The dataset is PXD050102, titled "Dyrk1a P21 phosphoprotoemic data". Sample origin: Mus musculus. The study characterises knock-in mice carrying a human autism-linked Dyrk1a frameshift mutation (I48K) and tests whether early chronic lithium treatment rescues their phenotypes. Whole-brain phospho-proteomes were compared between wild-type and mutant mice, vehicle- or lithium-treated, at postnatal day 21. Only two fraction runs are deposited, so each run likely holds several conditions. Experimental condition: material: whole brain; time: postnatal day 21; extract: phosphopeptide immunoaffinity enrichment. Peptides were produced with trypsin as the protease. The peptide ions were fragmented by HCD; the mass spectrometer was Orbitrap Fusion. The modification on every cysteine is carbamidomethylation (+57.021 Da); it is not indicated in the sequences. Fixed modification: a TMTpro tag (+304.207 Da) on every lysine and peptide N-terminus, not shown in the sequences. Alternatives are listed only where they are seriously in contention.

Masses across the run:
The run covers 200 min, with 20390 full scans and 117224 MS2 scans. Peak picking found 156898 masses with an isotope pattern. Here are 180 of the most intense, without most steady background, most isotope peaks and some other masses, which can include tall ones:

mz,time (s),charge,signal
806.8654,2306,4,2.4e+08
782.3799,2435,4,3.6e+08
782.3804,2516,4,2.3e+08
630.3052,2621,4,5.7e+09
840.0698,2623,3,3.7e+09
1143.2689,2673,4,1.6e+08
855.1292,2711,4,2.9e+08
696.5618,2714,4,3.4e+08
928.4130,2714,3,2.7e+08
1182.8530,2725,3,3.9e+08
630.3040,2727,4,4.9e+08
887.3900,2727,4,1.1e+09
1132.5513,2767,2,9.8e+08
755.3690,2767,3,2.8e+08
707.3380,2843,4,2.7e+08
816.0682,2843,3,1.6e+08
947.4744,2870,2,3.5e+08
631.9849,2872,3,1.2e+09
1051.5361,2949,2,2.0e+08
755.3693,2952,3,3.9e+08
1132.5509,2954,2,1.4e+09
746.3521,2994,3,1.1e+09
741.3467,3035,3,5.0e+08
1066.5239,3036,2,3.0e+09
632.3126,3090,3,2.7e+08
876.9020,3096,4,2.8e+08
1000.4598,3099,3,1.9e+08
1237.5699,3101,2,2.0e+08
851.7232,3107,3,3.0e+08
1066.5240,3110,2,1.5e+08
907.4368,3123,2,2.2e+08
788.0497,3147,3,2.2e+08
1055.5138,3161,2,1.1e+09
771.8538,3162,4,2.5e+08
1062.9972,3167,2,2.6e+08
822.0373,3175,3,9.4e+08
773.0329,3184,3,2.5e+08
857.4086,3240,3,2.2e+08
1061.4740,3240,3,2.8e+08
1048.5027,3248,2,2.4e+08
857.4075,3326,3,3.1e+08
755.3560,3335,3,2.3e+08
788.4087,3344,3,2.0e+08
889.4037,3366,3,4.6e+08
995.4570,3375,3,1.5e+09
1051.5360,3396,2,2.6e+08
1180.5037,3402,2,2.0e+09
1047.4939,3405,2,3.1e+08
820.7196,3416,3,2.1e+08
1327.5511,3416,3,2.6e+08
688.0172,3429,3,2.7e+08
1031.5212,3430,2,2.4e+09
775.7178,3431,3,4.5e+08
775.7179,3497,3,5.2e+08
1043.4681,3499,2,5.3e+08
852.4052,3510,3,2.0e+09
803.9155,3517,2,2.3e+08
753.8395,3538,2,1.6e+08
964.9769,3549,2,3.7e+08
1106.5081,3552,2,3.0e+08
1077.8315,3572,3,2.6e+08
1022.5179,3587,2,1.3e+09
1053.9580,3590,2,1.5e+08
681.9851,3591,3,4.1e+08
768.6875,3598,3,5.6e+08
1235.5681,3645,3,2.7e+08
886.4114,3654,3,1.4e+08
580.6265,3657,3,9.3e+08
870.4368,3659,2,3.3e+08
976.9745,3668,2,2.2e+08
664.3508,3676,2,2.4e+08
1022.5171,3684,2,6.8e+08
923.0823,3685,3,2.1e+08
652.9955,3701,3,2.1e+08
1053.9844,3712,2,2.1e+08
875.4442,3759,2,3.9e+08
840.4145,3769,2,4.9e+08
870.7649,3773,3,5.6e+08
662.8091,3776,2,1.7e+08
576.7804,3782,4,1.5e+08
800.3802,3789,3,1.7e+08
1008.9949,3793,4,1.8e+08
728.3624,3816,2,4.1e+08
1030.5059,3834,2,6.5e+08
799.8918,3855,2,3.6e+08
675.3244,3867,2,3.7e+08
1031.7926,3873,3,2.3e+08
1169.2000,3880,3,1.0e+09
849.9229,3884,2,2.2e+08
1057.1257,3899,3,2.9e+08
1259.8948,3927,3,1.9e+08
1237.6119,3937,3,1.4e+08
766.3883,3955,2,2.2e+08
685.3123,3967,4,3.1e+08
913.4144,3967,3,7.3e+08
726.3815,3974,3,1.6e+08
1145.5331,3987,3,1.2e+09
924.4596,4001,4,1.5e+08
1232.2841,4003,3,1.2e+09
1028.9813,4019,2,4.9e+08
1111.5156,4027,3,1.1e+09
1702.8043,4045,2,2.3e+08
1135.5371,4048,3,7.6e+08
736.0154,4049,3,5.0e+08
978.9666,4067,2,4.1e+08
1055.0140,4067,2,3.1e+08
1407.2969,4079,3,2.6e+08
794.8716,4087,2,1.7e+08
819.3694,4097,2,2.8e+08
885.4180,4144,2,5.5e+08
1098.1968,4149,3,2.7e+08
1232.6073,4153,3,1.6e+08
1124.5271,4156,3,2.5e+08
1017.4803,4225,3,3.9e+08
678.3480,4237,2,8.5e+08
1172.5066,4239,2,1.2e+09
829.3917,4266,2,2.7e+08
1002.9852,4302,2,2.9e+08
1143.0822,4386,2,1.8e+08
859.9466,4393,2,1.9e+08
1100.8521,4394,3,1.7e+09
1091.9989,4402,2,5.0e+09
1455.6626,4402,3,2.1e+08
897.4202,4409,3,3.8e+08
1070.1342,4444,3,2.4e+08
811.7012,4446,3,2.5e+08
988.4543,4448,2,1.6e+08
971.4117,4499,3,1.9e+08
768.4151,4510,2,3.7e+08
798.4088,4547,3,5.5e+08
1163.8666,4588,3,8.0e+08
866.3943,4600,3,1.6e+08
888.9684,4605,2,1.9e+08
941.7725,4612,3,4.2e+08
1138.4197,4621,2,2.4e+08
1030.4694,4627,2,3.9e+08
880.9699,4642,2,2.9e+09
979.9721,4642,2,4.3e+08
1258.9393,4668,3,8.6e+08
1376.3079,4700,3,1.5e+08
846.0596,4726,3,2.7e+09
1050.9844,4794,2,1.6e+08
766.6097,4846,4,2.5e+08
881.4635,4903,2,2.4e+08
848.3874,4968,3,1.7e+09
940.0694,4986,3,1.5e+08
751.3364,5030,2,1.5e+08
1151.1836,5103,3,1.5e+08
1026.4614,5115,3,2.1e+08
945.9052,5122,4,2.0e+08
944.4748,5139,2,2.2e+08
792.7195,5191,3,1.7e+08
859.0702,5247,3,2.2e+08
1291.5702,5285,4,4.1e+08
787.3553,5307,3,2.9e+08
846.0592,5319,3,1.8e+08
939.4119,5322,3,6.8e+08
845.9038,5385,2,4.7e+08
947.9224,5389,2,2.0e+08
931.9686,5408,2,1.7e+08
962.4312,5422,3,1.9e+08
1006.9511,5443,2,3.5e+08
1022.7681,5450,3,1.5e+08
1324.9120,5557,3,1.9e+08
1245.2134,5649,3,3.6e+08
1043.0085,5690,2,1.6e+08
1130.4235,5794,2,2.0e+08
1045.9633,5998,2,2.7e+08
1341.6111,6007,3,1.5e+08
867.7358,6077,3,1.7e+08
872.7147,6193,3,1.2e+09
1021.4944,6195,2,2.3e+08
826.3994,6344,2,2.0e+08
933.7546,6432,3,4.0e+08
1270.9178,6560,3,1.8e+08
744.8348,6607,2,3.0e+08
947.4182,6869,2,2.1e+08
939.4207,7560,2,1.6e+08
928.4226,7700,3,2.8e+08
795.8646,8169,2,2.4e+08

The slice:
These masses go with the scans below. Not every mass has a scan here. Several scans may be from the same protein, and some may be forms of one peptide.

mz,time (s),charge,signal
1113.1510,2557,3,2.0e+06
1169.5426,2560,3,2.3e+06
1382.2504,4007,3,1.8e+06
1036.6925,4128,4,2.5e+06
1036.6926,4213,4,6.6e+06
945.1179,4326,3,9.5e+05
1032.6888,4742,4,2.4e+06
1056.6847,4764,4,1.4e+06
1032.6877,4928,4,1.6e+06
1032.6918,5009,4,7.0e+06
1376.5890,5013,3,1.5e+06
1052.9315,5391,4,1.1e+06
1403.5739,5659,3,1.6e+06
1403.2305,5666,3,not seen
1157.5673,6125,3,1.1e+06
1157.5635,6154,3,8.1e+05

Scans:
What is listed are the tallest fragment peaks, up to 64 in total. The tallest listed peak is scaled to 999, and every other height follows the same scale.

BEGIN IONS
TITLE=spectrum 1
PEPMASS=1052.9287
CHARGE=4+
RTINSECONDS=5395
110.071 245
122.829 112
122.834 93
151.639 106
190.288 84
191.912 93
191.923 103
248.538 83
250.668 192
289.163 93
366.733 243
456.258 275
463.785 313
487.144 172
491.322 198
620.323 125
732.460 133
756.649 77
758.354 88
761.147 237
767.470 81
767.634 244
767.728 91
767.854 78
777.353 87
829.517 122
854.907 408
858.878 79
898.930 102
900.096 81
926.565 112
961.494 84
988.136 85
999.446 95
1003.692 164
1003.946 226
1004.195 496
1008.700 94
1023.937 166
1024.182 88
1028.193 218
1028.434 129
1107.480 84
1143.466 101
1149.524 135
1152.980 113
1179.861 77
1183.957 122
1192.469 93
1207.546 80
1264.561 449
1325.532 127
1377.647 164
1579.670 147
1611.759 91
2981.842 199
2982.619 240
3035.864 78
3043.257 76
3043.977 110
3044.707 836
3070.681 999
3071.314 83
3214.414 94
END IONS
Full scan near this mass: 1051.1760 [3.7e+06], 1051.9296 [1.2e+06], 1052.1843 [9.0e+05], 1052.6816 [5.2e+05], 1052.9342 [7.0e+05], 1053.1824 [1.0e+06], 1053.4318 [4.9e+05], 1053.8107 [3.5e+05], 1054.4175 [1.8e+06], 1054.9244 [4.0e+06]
Best candidate: AEDMLS(ph)EDTDADHGSDTGTS(ph)PPHLGTCGLATGEENR at M+1
Match confidence: low
Alternatives: AEDMLSEDT(ph)DADHGSDTGTS(ph)PPHLGTCGLATGEENR at M+1 (very low); AEDMLS(ph)EDTDADHGS(ph)DTGTSPPHLGTCGLATGEENR at M+1 (very low); AEDMLS(ph)EDTDADHGSDT(ph)GTSPPHLGTCGLATGEENR at M+1 (very low)
Localization is not certain.
Source protein: Serine/threonine-protein kinase WNK2 (Wnk2, Q3UH66), if the peptide is right
Marked peaks under the best match: 110.07 -> Imm-H, 289.16 -> y2, 620.32 -> b3, 854.91 -> y16^2+, 858.88 -> b13-H3PO4^2+, 1028.19 -> parent-H3PO4^4+, 1207.55 -> y11, 1264.56 -> y12, 1377.65 -> y13, 1579.67 -> b12-H3PO4, 1611.76 -> y15

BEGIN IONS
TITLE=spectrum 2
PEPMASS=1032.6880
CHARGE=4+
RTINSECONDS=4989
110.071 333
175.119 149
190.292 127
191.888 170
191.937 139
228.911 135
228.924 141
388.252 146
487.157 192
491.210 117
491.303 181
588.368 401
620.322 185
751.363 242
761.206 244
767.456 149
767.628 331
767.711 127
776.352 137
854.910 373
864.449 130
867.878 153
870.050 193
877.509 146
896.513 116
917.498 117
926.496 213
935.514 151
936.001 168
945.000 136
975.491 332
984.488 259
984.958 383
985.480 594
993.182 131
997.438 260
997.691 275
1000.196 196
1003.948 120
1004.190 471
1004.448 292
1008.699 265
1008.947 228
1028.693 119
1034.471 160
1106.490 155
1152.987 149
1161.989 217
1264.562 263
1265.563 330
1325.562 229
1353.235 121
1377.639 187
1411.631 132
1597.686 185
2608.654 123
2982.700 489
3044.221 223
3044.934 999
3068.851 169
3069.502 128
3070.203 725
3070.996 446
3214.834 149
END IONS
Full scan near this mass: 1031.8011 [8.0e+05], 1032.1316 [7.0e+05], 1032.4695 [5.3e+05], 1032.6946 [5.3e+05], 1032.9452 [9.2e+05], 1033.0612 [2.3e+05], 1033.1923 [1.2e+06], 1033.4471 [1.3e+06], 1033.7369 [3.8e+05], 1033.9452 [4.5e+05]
Best candidate: AEDMLSEDTDADHGSDTGTS(ph)PPHLGTCGLATGEENR
Match confidence: medium
Alternatives: AEDMLSEDTDADHGS(ph)DTGTSPPHLGTCGLATGEENR (very low); AEDMLSEDTDADHGSDT(ph)GTSPPHLGTCGLATGEENR (very low)
Localization is not certain.
Source protein: Serine/threonine-protein kinase WNK2 (Wnk2, Q3UH66)
Marked peaks under the best match: 110.07 -> Imm-H, 175.12 -> y1, 620.32 -> b3, 751.36 -> b4, 776.35 -> y7, 854.91 -> y16^2+, 864.45 -> b5, 867.88 -> b13^2+, 1106.49 -> y10, 1264.56 -> y12, 1265.56 -> y12 iso1, 1377.64 -> y13, 1411.63 -> b10, 1597.69 -> b12

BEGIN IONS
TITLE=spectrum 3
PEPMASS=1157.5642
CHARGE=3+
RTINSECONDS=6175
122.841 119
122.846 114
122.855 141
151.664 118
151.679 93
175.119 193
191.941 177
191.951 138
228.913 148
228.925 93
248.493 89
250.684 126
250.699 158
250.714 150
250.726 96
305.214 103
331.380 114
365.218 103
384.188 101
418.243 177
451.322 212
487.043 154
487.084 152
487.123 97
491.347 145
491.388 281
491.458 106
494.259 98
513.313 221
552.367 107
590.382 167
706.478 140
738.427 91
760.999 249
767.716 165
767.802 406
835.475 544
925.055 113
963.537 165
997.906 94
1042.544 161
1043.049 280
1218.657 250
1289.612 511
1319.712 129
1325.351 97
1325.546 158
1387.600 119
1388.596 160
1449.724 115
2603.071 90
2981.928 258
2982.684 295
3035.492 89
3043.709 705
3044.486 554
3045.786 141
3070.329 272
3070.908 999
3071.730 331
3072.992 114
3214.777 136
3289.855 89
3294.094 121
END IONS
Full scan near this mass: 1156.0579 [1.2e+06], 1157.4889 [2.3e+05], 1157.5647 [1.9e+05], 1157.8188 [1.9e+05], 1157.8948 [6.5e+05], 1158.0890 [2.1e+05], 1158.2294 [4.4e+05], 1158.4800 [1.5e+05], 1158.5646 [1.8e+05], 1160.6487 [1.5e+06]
Best candidate: SVVES(ph)DQEEPPGLEAAETPSAQPPQPLQR
Match confidence: fairly high
Source protein: Serine/threonine-protein kinase WNK2 (Wnk2, Q3UH66)
Marked peaks: 175.12 -> y1, 305.21 -> whole tag, 365.22 -> internal PPGL, 384.19 -> internal PSAQ, 418.24 -> y7^2+, 494.26 -> internal PPGLE, 513.31 -> y4, 590.38 -> b3, 738.43 -> y6, 835.48 -> y7, 963.54 -> y8, 1042.54 -> y20^2+, 1043.05 -> y20^2+ iso1, 1218.66 -> y11, 1289.61 -> b9-H3PO4, 1319.71 -> y12, 1387.60 -> b9, 1388.60 -> b9 iso1

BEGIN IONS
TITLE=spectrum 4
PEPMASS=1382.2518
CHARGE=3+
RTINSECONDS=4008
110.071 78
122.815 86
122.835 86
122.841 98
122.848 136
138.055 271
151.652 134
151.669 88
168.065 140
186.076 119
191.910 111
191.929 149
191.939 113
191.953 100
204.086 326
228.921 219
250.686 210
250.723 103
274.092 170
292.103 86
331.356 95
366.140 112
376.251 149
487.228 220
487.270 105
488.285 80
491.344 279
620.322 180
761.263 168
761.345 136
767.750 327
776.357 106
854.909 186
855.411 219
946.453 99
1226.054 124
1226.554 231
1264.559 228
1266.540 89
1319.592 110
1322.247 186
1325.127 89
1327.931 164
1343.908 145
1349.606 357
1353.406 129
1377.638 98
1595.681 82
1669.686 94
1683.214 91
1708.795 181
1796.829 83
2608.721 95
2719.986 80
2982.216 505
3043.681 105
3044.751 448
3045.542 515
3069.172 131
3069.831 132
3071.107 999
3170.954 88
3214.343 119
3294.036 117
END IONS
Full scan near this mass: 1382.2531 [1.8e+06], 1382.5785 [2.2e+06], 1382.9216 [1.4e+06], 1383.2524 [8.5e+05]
Best candidate: AEDM(ox)LS(ph)EDTDADHGSDTGTSPPHLGTCGLATGEENR at M+1
Match confidence: medium
Alternatives: AEDM(ox)LSEDT(ph)DADHGSDTGTSPPHLGTCGLATGEENR at M+1 (very low)
Localization is not certain.
Source protein: Serine/threonine-protein kinase WNK2 (Wnk2, Q3UH66)
Marked peaks under the best match: 110.07 -> Imm-H, 376.25 -> b1, 620.32 -> b3, 776.36 -> y7, 854.91 -> y16^2+, 855.41 -> y16^2+ iso1, 946.45 -> y9, 1226.05 -> y24^2+, 1226.55 -> y24^2+ iso1, 1264.56 -> y12, 1266.54 -> b22-H3PO4^2+, 1377.64 -> y13, 1595.68 -> b12-H3PO4, 1708.80 -> y16

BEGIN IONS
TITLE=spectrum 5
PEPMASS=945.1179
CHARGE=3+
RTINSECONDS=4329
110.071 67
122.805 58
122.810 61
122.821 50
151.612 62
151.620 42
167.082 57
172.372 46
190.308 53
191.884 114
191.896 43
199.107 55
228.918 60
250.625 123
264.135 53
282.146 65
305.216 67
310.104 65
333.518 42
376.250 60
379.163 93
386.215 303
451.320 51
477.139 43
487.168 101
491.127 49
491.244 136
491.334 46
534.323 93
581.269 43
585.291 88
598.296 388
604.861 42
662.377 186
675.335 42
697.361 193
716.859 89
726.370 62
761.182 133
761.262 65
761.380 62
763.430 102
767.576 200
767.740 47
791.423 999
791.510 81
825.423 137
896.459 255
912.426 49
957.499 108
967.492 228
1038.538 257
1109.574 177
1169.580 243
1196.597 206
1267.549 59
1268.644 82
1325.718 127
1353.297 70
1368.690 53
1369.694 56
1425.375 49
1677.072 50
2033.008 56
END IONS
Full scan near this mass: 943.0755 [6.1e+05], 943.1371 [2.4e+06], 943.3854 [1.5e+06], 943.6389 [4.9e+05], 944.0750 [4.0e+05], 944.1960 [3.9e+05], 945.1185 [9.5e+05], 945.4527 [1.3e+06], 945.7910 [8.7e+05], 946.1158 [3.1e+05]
Best candidate: AGTQEPS(ph)PDPTTASAAAAQVPDGGPR
Match confidence: high
Source protein: a variant or close relative of Serine/threonine-protein kinase WNK2 (Wnk2, Q3UH66)
Marked peaks: 199.11 -> internal PT, 305.22 -> whole tag, 376.25 -> b1, 386.22 -> y4, 477.14 -> internal PS(ph)PD, 534.32 -> b3, 581.27 -> y6-NH3, 598.30 -> y6, 662.38 -> b4, 697.36 -> y7, 726.37 -> y16-H2O^2+, 763.43 -> a5, 791.42 -> b5, 825.42 -> y8, 896.46 -> y9, 957.50 -> b7-H3PO4, 967.49 -> y10, 1038.54 -> y11, 1109.57 -> y12, 1169.58 -> b9-H3PO4, 1196.60 -> y13, 1267.55 -> b9, 1368.69 -> y15, 1369.69 -> y15 iso1

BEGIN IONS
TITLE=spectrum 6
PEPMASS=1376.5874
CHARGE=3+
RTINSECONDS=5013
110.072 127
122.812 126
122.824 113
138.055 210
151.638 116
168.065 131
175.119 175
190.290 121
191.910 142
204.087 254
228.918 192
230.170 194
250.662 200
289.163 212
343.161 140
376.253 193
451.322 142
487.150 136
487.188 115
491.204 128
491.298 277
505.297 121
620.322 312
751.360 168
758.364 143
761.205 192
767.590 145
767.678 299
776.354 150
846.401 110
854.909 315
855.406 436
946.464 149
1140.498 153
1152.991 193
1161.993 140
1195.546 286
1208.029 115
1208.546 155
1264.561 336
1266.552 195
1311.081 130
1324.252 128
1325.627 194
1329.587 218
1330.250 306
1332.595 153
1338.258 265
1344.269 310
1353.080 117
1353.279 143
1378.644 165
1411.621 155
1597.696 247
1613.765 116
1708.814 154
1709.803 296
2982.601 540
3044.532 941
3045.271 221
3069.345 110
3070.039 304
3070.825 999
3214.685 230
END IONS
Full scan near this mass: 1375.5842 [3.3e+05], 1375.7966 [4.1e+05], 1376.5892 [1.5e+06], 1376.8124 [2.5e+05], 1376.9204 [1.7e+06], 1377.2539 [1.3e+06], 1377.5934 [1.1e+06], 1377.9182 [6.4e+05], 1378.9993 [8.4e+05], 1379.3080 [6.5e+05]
Best candidate: AEDMLSEDTDADHGSDTGTS(ph)PPHLGTCGLATGEENR
Match confidence: medium
Alternatives: AEDMLSEDTDADHGS(ph)DTGTSPPHLGTCGLATGEENR (very low)
Localization is not certain.
Source protein: Serine/threonine-protein kinase WNK2 (Wnk2, Q3UH66)
Marked peaks under the best match: 110.07 -> Imm-H, 175.12 -> y1, 289.16 -> y2, 376.25 -> b1, 505.30 -> b2, 620.32 -> b3, 751.36 -> b4, 776.35 -> y7, 846.40 -> y16-NH3^2+, 854.91 -> y16^2+, 855.41 -> y16^2+ iso1, 946.46 -> y9, 1195.55 -> b8, 1264.56 -> y12, 1411.62 -> b10, 1597.70 -> b12, 1708.81 -> y16, 1709.80 -> y16 iso1

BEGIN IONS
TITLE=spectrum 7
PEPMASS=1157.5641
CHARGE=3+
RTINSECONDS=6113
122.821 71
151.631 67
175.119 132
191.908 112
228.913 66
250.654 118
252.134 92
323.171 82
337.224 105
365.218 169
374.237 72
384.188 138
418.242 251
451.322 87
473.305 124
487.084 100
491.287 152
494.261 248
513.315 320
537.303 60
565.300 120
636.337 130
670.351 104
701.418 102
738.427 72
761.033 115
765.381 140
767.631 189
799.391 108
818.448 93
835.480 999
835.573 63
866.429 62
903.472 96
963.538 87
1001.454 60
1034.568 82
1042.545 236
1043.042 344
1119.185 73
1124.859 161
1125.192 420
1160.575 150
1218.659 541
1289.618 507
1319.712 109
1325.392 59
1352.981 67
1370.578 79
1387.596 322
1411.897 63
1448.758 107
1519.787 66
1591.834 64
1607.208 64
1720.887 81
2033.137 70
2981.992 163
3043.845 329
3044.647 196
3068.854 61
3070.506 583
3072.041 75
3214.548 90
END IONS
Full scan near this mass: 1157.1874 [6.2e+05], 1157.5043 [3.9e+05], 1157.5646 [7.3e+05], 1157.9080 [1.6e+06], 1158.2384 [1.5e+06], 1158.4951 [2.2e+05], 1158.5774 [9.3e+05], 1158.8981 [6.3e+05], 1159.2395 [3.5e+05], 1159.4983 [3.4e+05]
Same precursor as scan 3. A modification may sit on another residue here, which would move the fragments between the two sites. Shared peaks include that scan's y4, y6, y7, y7^2+, y8, y11, y12 and y20^2+.
Best candidate: S(ph)VVESDQEEPPGLEAAETPSAQPPQPLQR
Match confidence: high
Source protein: Serine/threonine-protein kinase WNK2 (Wnk2, Q3UH66)
Marked peaks: 175.12 -> y1, 252.13 -> internal PPG, 323.17 -> internal QPP, 365.22 -> internal PPGL, 384.19 -> internal PSAQ, 418.24 -> y7^2+, 473.31 -> b2-H3PO4, 494.26 -> internal PPGLE, 513.32 -> y4, 565.30 -> internal PPGLEA, 670.35 -> b3, 701.42 -> b4-H3PO4, 738.43 -> y6, 799.39 -> b4, 818.45 -> y7-NH3, 835.48 -> y7, 903.47 -> b6-H3PO4, 963.54 -> y8, 1001.45 -> b6, 1034.57 -> y9, 1042.55 -> y20^2+, 1043.04 -> y20^2+ iso1, 1160.58 -> b8-H3PO4, 1218.66 -> y11, 1289.62 -> b9-H3PO4, 1319.71 -> y12, 1370.58 -> b9-NH3, 1387.60 -> b9, 1448.76 -> y13, 1519.79 -> y14, 3070.51 -> b27-H3PO4

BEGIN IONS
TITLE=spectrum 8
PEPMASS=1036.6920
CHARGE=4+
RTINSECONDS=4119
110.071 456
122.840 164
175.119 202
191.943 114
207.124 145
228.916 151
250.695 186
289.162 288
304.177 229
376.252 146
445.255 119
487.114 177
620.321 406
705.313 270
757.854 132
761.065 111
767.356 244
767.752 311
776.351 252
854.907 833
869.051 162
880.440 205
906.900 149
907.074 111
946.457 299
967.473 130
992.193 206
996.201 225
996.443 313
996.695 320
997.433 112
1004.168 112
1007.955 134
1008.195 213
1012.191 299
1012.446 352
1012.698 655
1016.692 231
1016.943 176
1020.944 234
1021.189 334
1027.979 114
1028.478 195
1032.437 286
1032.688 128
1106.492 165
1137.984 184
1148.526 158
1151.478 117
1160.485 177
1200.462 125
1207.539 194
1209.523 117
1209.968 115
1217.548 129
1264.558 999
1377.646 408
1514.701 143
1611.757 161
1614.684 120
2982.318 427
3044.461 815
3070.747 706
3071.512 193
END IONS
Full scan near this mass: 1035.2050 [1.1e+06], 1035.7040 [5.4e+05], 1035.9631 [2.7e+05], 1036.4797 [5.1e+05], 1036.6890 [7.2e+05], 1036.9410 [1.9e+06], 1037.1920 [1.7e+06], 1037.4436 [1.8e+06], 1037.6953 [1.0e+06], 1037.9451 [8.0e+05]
Best candidate: AEDM(ox)LSEDTDADHGS(ph)DTGTSPPHLGTCGLATGEENR
Match confidence: low
Alternatives: AEDM(ox)LSEDT(ph)DADHGSDTGTSPPHLGTCGLATGEENR (very low); AEDM(ox)LSEDTDADHGSDTGTS(ph)PPHLGTCGLATGEENR (very low)
Localization is not certain.
Source protein: Serine/threonine-protein kinase WNK2 (Wnk2, Q3UH66)
Marked peaks under the best match: 110.07 -> Imm-H, 175.12 -> y1, 289.16 -> y2, 376.25 -> b1, 445.26 -> internal PPHL, 620.32 -> b3, 705.31 -> y6, 757.85 -> y14^2+, 767.36 -> b4, 776.35 -> y7, 854.91 -> y16^2+, 880.44 -> b5, 946.46 -> y9, 967.47 -> b6, 1012.19 -> parent-H3PO4^4+, 1012.45 -> parent-H3PO4^4+ iso1, 1012.70 -> parent-H3PO4^4+ iso2, 1027.98 -> y20^2+, 1028.48 -> y20^2+ iso1, 1032.44 -> parent-NH3^4+, 1032.69 -> parent-NH3^4+ iso1, 1106.49 -> y10, 1148.53 -> y23-H3PO4^2+, 1160.49 -> y22-NH3^2+, 1207.54 -> y11, 1264.56 -> y12, 1377.65 -> y13, 1514.70 -> y14, 1611.76 -> y15

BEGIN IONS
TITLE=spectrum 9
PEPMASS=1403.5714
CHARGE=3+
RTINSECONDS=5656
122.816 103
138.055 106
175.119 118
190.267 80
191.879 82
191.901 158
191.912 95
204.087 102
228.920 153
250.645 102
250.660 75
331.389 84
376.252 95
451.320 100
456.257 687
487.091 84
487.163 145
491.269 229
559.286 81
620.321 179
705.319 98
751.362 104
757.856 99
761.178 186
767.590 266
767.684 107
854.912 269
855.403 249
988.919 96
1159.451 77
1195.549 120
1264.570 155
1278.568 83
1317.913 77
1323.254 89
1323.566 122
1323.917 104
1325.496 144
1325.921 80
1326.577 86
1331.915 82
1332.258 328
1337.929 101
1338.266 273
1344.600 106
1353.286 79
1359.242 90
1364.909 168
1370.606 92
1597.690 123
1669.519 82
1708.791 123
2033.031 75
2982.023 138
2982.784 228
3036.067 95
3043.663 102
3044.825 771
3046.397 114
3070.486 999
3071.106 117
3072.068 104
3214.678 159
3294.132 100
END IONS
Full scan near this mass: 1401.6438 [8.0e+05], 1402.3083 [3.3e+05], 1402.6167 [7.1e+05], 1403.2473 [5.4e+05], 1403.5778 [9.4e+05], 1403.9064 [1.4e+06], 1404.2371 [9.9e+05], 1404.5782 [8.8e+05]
Best candidate: AEDMLSEDTDADHGS(ph)DTGTS(ph)PPHLGTCGLATGEENR at M+1
Match confidence: low
Alternatives: AEDMLSEDTDADHGSDT(ph)GTS(ph)PPHLGTCGLATGEENR at M+1 (very low); AEDMLSEDTDADHGSDTGT(ph)S(ph)PPHLGTCGLATGEENR at M+1 (very low)
Localization is not certain.
Source protein: Serine/threonine-protein kinase WNK2 (Wnk2, Q3UH66)
Marked peaks under the best match: 175.12 -> y1, 376.25 -> b1, 620.32 -> b3, 705.32 -> y6, 751.36 -> b4, 757.86 -> y14^2+, 854.91 -> y16^2+, 1195.55 -> b8, 1264.57 -> y12, 1597.69 -> b12

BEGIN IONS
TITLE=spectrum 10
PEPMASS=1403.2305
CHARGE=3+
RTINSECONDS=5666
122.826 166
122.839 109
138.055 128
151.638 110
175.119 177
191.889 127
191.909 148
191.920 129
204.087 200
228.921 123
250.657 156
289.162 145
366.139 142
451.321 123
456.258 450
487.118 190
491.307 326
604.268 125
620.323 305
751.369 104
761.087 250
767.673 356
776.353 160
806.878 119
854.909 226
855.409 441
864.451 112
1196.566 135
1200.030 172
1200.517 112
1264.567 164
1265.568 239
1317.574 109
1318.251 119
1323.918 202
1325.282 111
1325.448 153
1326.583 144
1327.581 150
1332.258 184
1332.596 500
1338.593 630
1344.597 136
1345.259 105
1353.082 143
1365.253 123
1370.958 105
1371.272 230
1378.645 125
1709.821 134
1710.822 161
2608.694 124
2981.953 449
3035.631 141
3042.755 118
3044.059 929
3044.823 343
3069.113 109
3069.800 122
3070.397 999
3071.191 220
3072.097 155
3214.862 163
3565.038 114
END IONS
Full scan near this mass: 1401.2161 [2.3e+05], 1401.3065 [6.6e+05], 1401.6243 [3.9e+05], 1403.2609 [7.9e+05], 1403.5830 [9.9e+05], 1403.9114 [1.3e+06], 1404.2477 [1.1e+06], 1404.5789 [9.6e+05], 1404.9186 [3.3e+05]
Best candidate: AEDMLS(ph)EDTDADHGSDTGTS(ph)PPHLGTCGLATGEENR
Match confidence: low
Alternatives: AEDMLS(ph)EDTDADHGS(ph)DTGTSPPHLGTCGLATGEENR (very low); AEDMLS(ph)EDT(ph)DADHGSDTGTSPPHLGTCGLATGEENR (very low); AEDMLS(ph)EDTDADHGSDT(ph)GTSPPHLGTCGLATGEENR (very low)
Localization is not certain.
Source protein: Serine/threonine-protein kinase WNK2 (Wnk2, Q3UH66), if the peptide is right
Marked peaks under the best match: 175.12 -> y1, 289.16 -> y2, 604.27 -> y5, 620.32 -> b3, 751.37 -> b4, 776.35 -> y7, 854.91 -> y16^2+, 855.41 -> y16^2+ iso1, 864.45 -> b5, 1264.57 -> y12, 1265.57 -> y12 iso1

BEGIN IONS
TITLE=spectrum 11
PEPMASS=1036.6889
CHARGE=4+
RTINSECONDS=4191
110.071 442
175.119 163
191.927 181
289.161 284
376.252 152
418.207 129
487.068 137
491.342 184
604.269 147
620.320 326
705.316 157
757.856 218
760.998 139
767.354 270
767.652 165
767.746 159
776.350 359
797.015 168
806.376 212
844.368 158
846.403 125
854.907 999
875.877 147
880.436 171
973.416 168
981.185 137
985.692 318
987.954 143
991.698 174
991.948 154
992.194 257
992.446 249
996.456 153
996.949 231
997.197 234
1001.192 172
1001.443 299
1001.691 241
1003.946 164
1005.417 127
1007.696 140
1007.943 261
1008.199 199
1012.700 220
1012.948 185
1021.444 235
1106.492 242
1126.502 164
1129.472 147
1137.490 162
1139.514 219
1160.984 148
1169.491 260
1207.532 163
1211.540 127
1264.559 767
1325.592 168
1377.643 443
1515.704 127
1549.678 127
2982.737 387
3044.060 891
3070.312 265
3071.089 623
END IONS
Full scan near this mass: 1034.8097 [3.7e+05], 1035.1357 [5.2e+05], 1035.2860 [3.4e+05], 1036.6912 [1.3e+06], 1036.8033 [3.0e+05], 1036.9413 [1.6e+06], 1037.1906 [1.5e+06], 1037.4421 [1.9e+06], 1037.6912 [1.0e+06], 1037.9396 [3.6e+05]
Best candidate: AEDM(ox)LSEDTDADHGSDTGTS(ph)PPHLGTCGLATGEENR
Match confidence: medium
Alternatives: AEDM(ox)LSEDTDADHGSDT(ph)GTSPPHLGTCGLATGEENR (very low); AEDM(ox)LSEDTDADHGSDTGT(ph)SPPHLGTCGLATGEENR (very low)
Localization is not certain.
Source protein: Serine/threonine-protein kinase WNK2 (Wnk2, Q3UH66)
Marked peaks under the best match: 110.07 -> Imm-H, 175.12 -> y1, 289.16 -> y2, 376.25 -> b1, 418.21 -> y3, 604.27 -> y5, 620.32 -> b3, 705.32 -> y6, 757.86 -> y14^2+, 767.35 -> b4, 776.35 -> y7, 806.38 -> y15^2+, 844.37 -> y24^3+, 846.40 -> y16-NH3^2+, 854.91 -> y16^2+, 875.88 -> b13^2+, 880.44 -> b5, 1005.42 -> b16^2+, 1106.49 -> y10, 1169.49 -> b20-H3PO4^2+, 1207.53 -> y11, 1211.54 -> b8, 1264.56 -> y12, 1377.64 -> y13, 1549.68 -> b12-CH4SO

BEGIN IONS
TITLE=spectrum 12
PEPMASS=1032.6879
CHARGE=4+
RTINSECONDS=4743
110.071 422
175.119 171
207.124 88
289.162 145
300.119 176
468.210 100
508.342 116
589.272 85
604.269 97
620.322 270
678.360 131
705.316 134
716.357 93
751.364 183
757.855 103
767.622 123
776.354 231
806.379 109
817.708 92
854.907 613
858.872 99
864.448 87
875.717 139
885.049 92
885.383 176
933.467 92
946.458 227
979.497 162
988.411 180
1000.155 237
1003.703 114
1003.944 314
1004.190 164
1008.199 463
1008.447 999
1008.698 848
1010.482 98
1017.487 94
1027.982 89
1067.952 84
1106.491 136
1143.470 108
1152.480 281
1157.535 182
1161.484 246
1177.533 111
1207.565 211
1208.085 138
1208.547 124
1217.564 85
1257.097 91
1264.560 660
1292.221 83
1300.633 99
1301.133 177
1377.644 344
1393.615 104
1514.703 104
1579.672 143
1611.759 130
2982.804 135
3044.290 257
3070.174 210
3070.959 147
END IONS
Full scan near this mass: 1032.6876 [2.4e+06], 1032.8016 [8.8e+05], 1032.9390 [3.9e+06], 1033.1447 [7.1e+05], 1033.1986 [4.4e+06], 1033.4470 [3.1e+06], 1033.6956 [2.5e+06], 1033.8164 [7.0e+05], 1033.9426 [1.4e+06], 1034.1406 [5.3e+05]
Best candidate: AEDMLS(ph)EDTDADHGSDTGTSPPHLGTCGLATGEENR
Match confidence: high
Source protein: Serine/threonine-protein kinase WNK2 (Wnk2, Q3UH66)
Marked peaks: 110.07 -> Imm-H, 175.12 -> y1, 289.16 -> y2, 604.27 -> y5, 620.32 -> b3, 705.32 -> y6, 751.36 -> b4, 757.86 -> y14^2+, 776.35 -> y7, 806.38 -> y15^2+, 817.71 -> y24^3+, 854.91 -> y16^2+, 858.87 -> b13-H3PO4^2+, 864.45 -> b5, 933.47 -> b6-H3PO4, 946.46 -> y9, 988.41 -> b16-H3PO4^2+, 1008.20 -> parent-H3PO4^4+, 1008.45 -> parent-H3PO4^4+ iso1, 1008.70 -> parent-H3PO4^4+ iso2, 1027.98 -> y20^2+, 1106.49 -> y10, 1161.48 -> b20-H3PO4^2+, 1177.53 -> b8-H3PO4, 1264.56 -> y12, 1377.64 -> y13, 1393.62 -> b10-H3PO4, 1514.70 -> y14, 1579.67 -> b12-H3PO4, 1611.76 -> y15

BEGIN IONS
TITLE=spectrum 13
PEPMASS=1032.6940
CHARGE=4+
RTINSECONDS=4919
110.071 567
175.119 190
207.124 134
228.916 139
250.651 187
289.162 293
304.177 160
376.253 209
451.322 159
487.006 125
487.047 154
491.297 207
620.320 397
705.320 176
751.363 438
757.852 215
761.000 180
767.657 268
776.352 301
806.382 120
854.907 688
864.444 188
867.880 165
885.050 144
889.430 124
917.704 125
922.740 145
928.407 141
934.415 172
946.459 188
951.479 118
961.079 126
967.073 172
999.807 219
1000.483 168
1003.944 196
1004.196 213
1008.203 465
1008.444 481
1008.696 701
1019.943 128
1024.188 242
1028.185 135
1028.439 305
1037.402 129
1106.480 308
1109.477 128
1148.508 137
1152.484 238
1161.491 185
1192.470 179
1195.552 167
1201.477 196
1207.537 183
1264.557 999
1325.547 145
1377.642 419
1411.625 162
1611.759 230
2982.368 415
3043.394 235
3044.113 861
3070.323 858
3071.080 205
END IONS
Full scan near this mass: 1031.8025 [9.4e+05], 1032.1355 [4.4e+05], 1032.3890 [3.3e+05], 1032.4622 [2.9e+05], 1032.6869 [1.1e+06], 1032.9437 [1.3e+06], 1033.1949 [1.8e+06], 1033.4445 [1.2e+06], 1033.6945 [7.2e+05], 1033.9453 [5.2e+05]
Best candidate: AEDMLSEDTDADHGSDTGTS(ph)PPHLGTCGLATGEENR
Match confidence: low
Alternatives: AEDMLSEDTDADHGS(ph)DTGTSPPHLGTCGLATGEENR (very low); AEDMLSEDTDADHGSDT(ph)GTSPPHLGTCGLATGEENR (very low); AEDMLSEDTDADHGSDTGT(ph)SPPHLGTCGLATGEENR (very low)
Localization is not certain.
Source protein: Serine/threonine-protein kinase WNK2 (Wnk2, Q3UH66)
Marked peaks under the best match: 110.07 -> Imm-H, 175.12 -> y1, 289.16 -> y2, 376.25 -> b1, 620.32 -> b3, 705.32 -> y6, 751.36 -> b4, 757.85 -> y14^2+, 776.35 -> y7, 806.38 -> y15^2+, 854.91 -> y16^2+, 864.44 -> b5, 867.88 -> b13^2+, 889.43 -> y8, 917.70 -> b23^3+, 946.46 -> y9, 951.48 -> b6, 1008.20 -> parent-H3PO4^4+, 1008.44 -> y19-H2O^2+, 1028.19 -> parent-H2O^4+, 1028.44 -> parent-NH3^4+, 1106.48 -> y10, 1148.51 -> y23-H3PO4^2+, 1161.49 -> b20-H3PO4^2+, 1195.55 -> b8, 1201.48 -> b20-H2O^2+, 1207.54 -> y11, 1264.56 -> y12, 1377.64 -> y13, 1411.63 -> b10, 1611.76 -> y15

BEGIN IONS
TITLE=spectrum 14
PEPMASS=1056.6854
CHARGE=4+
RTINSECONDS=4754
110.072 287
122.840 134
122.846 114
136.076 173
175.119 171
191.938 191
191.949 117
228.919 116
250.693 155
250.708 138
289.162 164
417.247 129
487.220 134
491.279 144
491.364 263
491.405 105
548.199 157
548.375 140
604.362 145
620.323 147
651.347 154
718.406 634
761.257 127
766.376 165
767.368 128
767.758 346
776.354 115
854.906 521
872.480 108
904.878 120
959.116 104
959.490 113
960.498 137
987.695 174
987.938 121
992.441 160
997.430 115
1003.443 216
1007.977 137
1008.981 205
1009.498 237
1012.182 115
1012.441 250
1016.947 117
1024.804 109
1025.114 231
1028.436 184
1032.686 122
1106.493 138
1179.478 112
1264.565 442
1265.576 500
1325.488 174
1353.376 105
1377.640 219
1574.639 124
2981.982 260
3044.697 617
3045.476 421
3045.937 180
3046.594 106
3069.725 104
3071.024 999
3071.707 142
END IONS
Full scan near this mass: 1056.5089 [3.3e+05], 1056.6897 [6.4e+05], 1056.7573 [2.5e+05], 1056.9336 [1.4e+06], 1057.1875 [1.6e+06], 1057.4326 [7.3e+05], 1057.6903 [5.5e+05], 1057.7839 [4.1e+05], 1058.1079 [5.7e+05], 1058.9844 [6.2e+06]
Best candidate: AEDM(ox)LS(ph)EDTDADHGSDTGTS(ph)PPHLGTCGLATGEENR
Match confidence: low
Alternatives: AEDM(ox)LSEDTDADHGS(ph)DTGTS(ph)PPHLGTCGLATGEENR (very low); AEDM(ox)LSEDT(ph)DADHGSDTGTS(ph)PPHLGTCGLATGEENR (very low); AEDM(ox)LS(ph)EDTDADHGS(ph)DTGTSPPHLGTCGLATGEENR (very low)
Localization is not certain.
Source protein: Serine/threonine-protein kinase WNK2 (Wnk2, Q3UH66), if the peptide is right
Marked peaks under the best match: 110.07 -> Imm-H, 175.12 -> y1, 289.16 -> y2, 620.32 -> b3, 767.37 -> b4, 776.35 -> y7, 854.91 -> y16^2+, 1106.49 -> y10, 1264.57 -> y12, 1265.58 -> y12 iso1, 1377.64 -> y13

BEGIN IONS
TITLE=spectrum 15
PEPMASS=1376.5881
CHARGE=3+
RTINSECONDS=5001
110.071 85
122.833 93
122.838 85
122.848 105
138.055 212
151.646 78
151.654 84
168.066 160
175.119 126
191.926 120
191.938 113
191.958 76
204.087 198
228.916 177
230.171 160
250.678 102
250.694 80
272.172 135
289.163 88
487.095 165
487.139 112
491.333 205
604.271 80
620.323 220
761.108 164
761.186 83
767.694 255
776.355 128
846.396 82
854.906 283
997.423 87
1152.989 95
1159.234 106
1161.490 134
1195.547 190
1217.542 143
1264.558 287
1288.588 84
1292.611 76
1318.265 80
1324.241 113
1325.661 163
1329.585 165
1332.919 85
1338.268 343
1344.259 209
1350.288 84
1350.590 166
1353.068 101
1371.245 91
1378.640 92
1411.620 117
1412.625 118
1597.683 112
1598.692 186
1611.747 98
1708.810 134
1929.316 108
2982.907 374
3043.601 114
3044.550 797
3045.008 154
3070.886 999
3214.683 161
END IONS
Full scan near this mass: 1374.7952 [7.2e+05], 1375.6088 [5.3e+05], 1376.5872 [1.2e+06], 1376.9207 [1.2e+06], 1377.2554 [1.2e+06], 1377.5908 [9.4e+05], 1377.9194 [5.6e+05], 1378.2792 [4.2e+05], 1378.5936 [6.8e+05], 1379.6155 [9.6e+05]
The same neutral mass as scan 12, in a different charge state, but 4 min later. A modification may sit on another residue here, which would move the fragments between the two sites. Shared peaks include that scan's b3, y1, y2, y5, y7, y12, y15 and y16^2+.
Best candidate: AEDMLSEDTDADHGSDTGTS(ph)PPHLGTCGLATGEENR
Match confidence: fairly high
Source protein: Serine/threonine-protein kinase WNK2 (Wnk2, Q3UH66)
Marked peaks: 110.07 -> Imm-H, 175.12 -> y1, 289.16 -> y2, 604.27 -> y5, 620.32 -> b3, 776.36 -> y7, 846.40 -> y16-NH3^2+, 854.91 -> y16^2+, 997.42 -> b16^2+, 1161.49 -> b20-H3PO4^2+, 1195.55 -> b8, 1264.56 -> y12, 1411.62 -> b10, 1412.63 -> b10 iso1, 1597.68 -> b12, 1598.69 -> b12 iso1, 1611.75 -> y15, 1708.81 -> y16

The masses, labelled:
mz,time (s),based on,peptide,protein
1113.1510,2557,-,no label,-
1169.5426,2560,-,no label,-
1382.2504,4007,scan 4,AEDM(ox)LS(ph)EDTDADHGSDTGTSPPHLGTCGLATGEENR at M+1 (site uncertain),Wnk2
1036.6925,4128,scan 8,AEDM(ox)LSEDTDADHGS(ph)DTGTSPPHLGTCGLATGEENR (site uncertain),Wnk2
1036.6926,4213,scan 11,AEDM(ox)LSEDTDADHGSDTGTS(ph)PPHLGTCGLATGEENR (site uncertain),Wnk2
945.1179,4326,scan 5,AGTQEPS(ph)PDPTTASAAAAQVPDGGPR,a variant or close relative of Wnk2
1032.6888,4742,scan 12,AEDMLS(ph)EDTDADHGSDTGTSPPHLGTCGLATGEENR,Wnk2
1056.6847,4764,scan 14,AEDM(ox)LS(ph)EDTDADHGSDTGTS(ph)PPHLGTCGLATGEENR (only a guess),"Wnk2, if the peptide is right"
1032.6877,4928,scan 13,AEDMLSEDTDADHGSDTGTS(ph)PPHLGTCGLATGEENR (site uncertain),Wnk2
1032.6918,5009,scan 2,AEDMLSEDTDADHGSDTGTS(ph)PPHLGTCGLATGEENR (site uncertain),Wnk2
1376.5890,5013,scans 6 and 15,AEDMLSEDTDADHGSDTGTS(ph)PPHLGTCGLATGEENR,Wnk2
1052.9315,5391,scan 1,AEDMLS(ph)EDTDADHGSDTGTS(ph)PPHLGTCGLATGEENR at M+1 (uncertain),"Wnk2, if the peptide is right"
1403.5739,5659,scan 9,AEDMLSEDTDADHGS(ph)DTGTS(ph)PPHLGTCGLATGEENR at M+1 (site uncertain),Wnk2
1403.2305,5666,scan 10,AEDMLS(ph)EDTDADHGSDTGTS(ph)PPHLGTCGLATGEENR (only a guess),"Wnk2, if the peptide is right"
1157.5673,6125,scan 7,S(ph)VVESDQEEPPGLEAAETPSAQPPQPLQR,Wnk2
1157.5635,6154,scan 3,SVVES(ph)DQEEPPGLEAAETPSAQPPQPLQR,Wnk2

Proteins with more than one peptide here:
- Scans 2, 3, 4, 5, 6, 7, 8, 9, 11, 12, 13 and 15: 3 peptides of Serine/threonine-protein kinase WNK2 (Wnk2, Q3UH66) or of its close relatives. Scans 1, 10 and 14 may belong here too.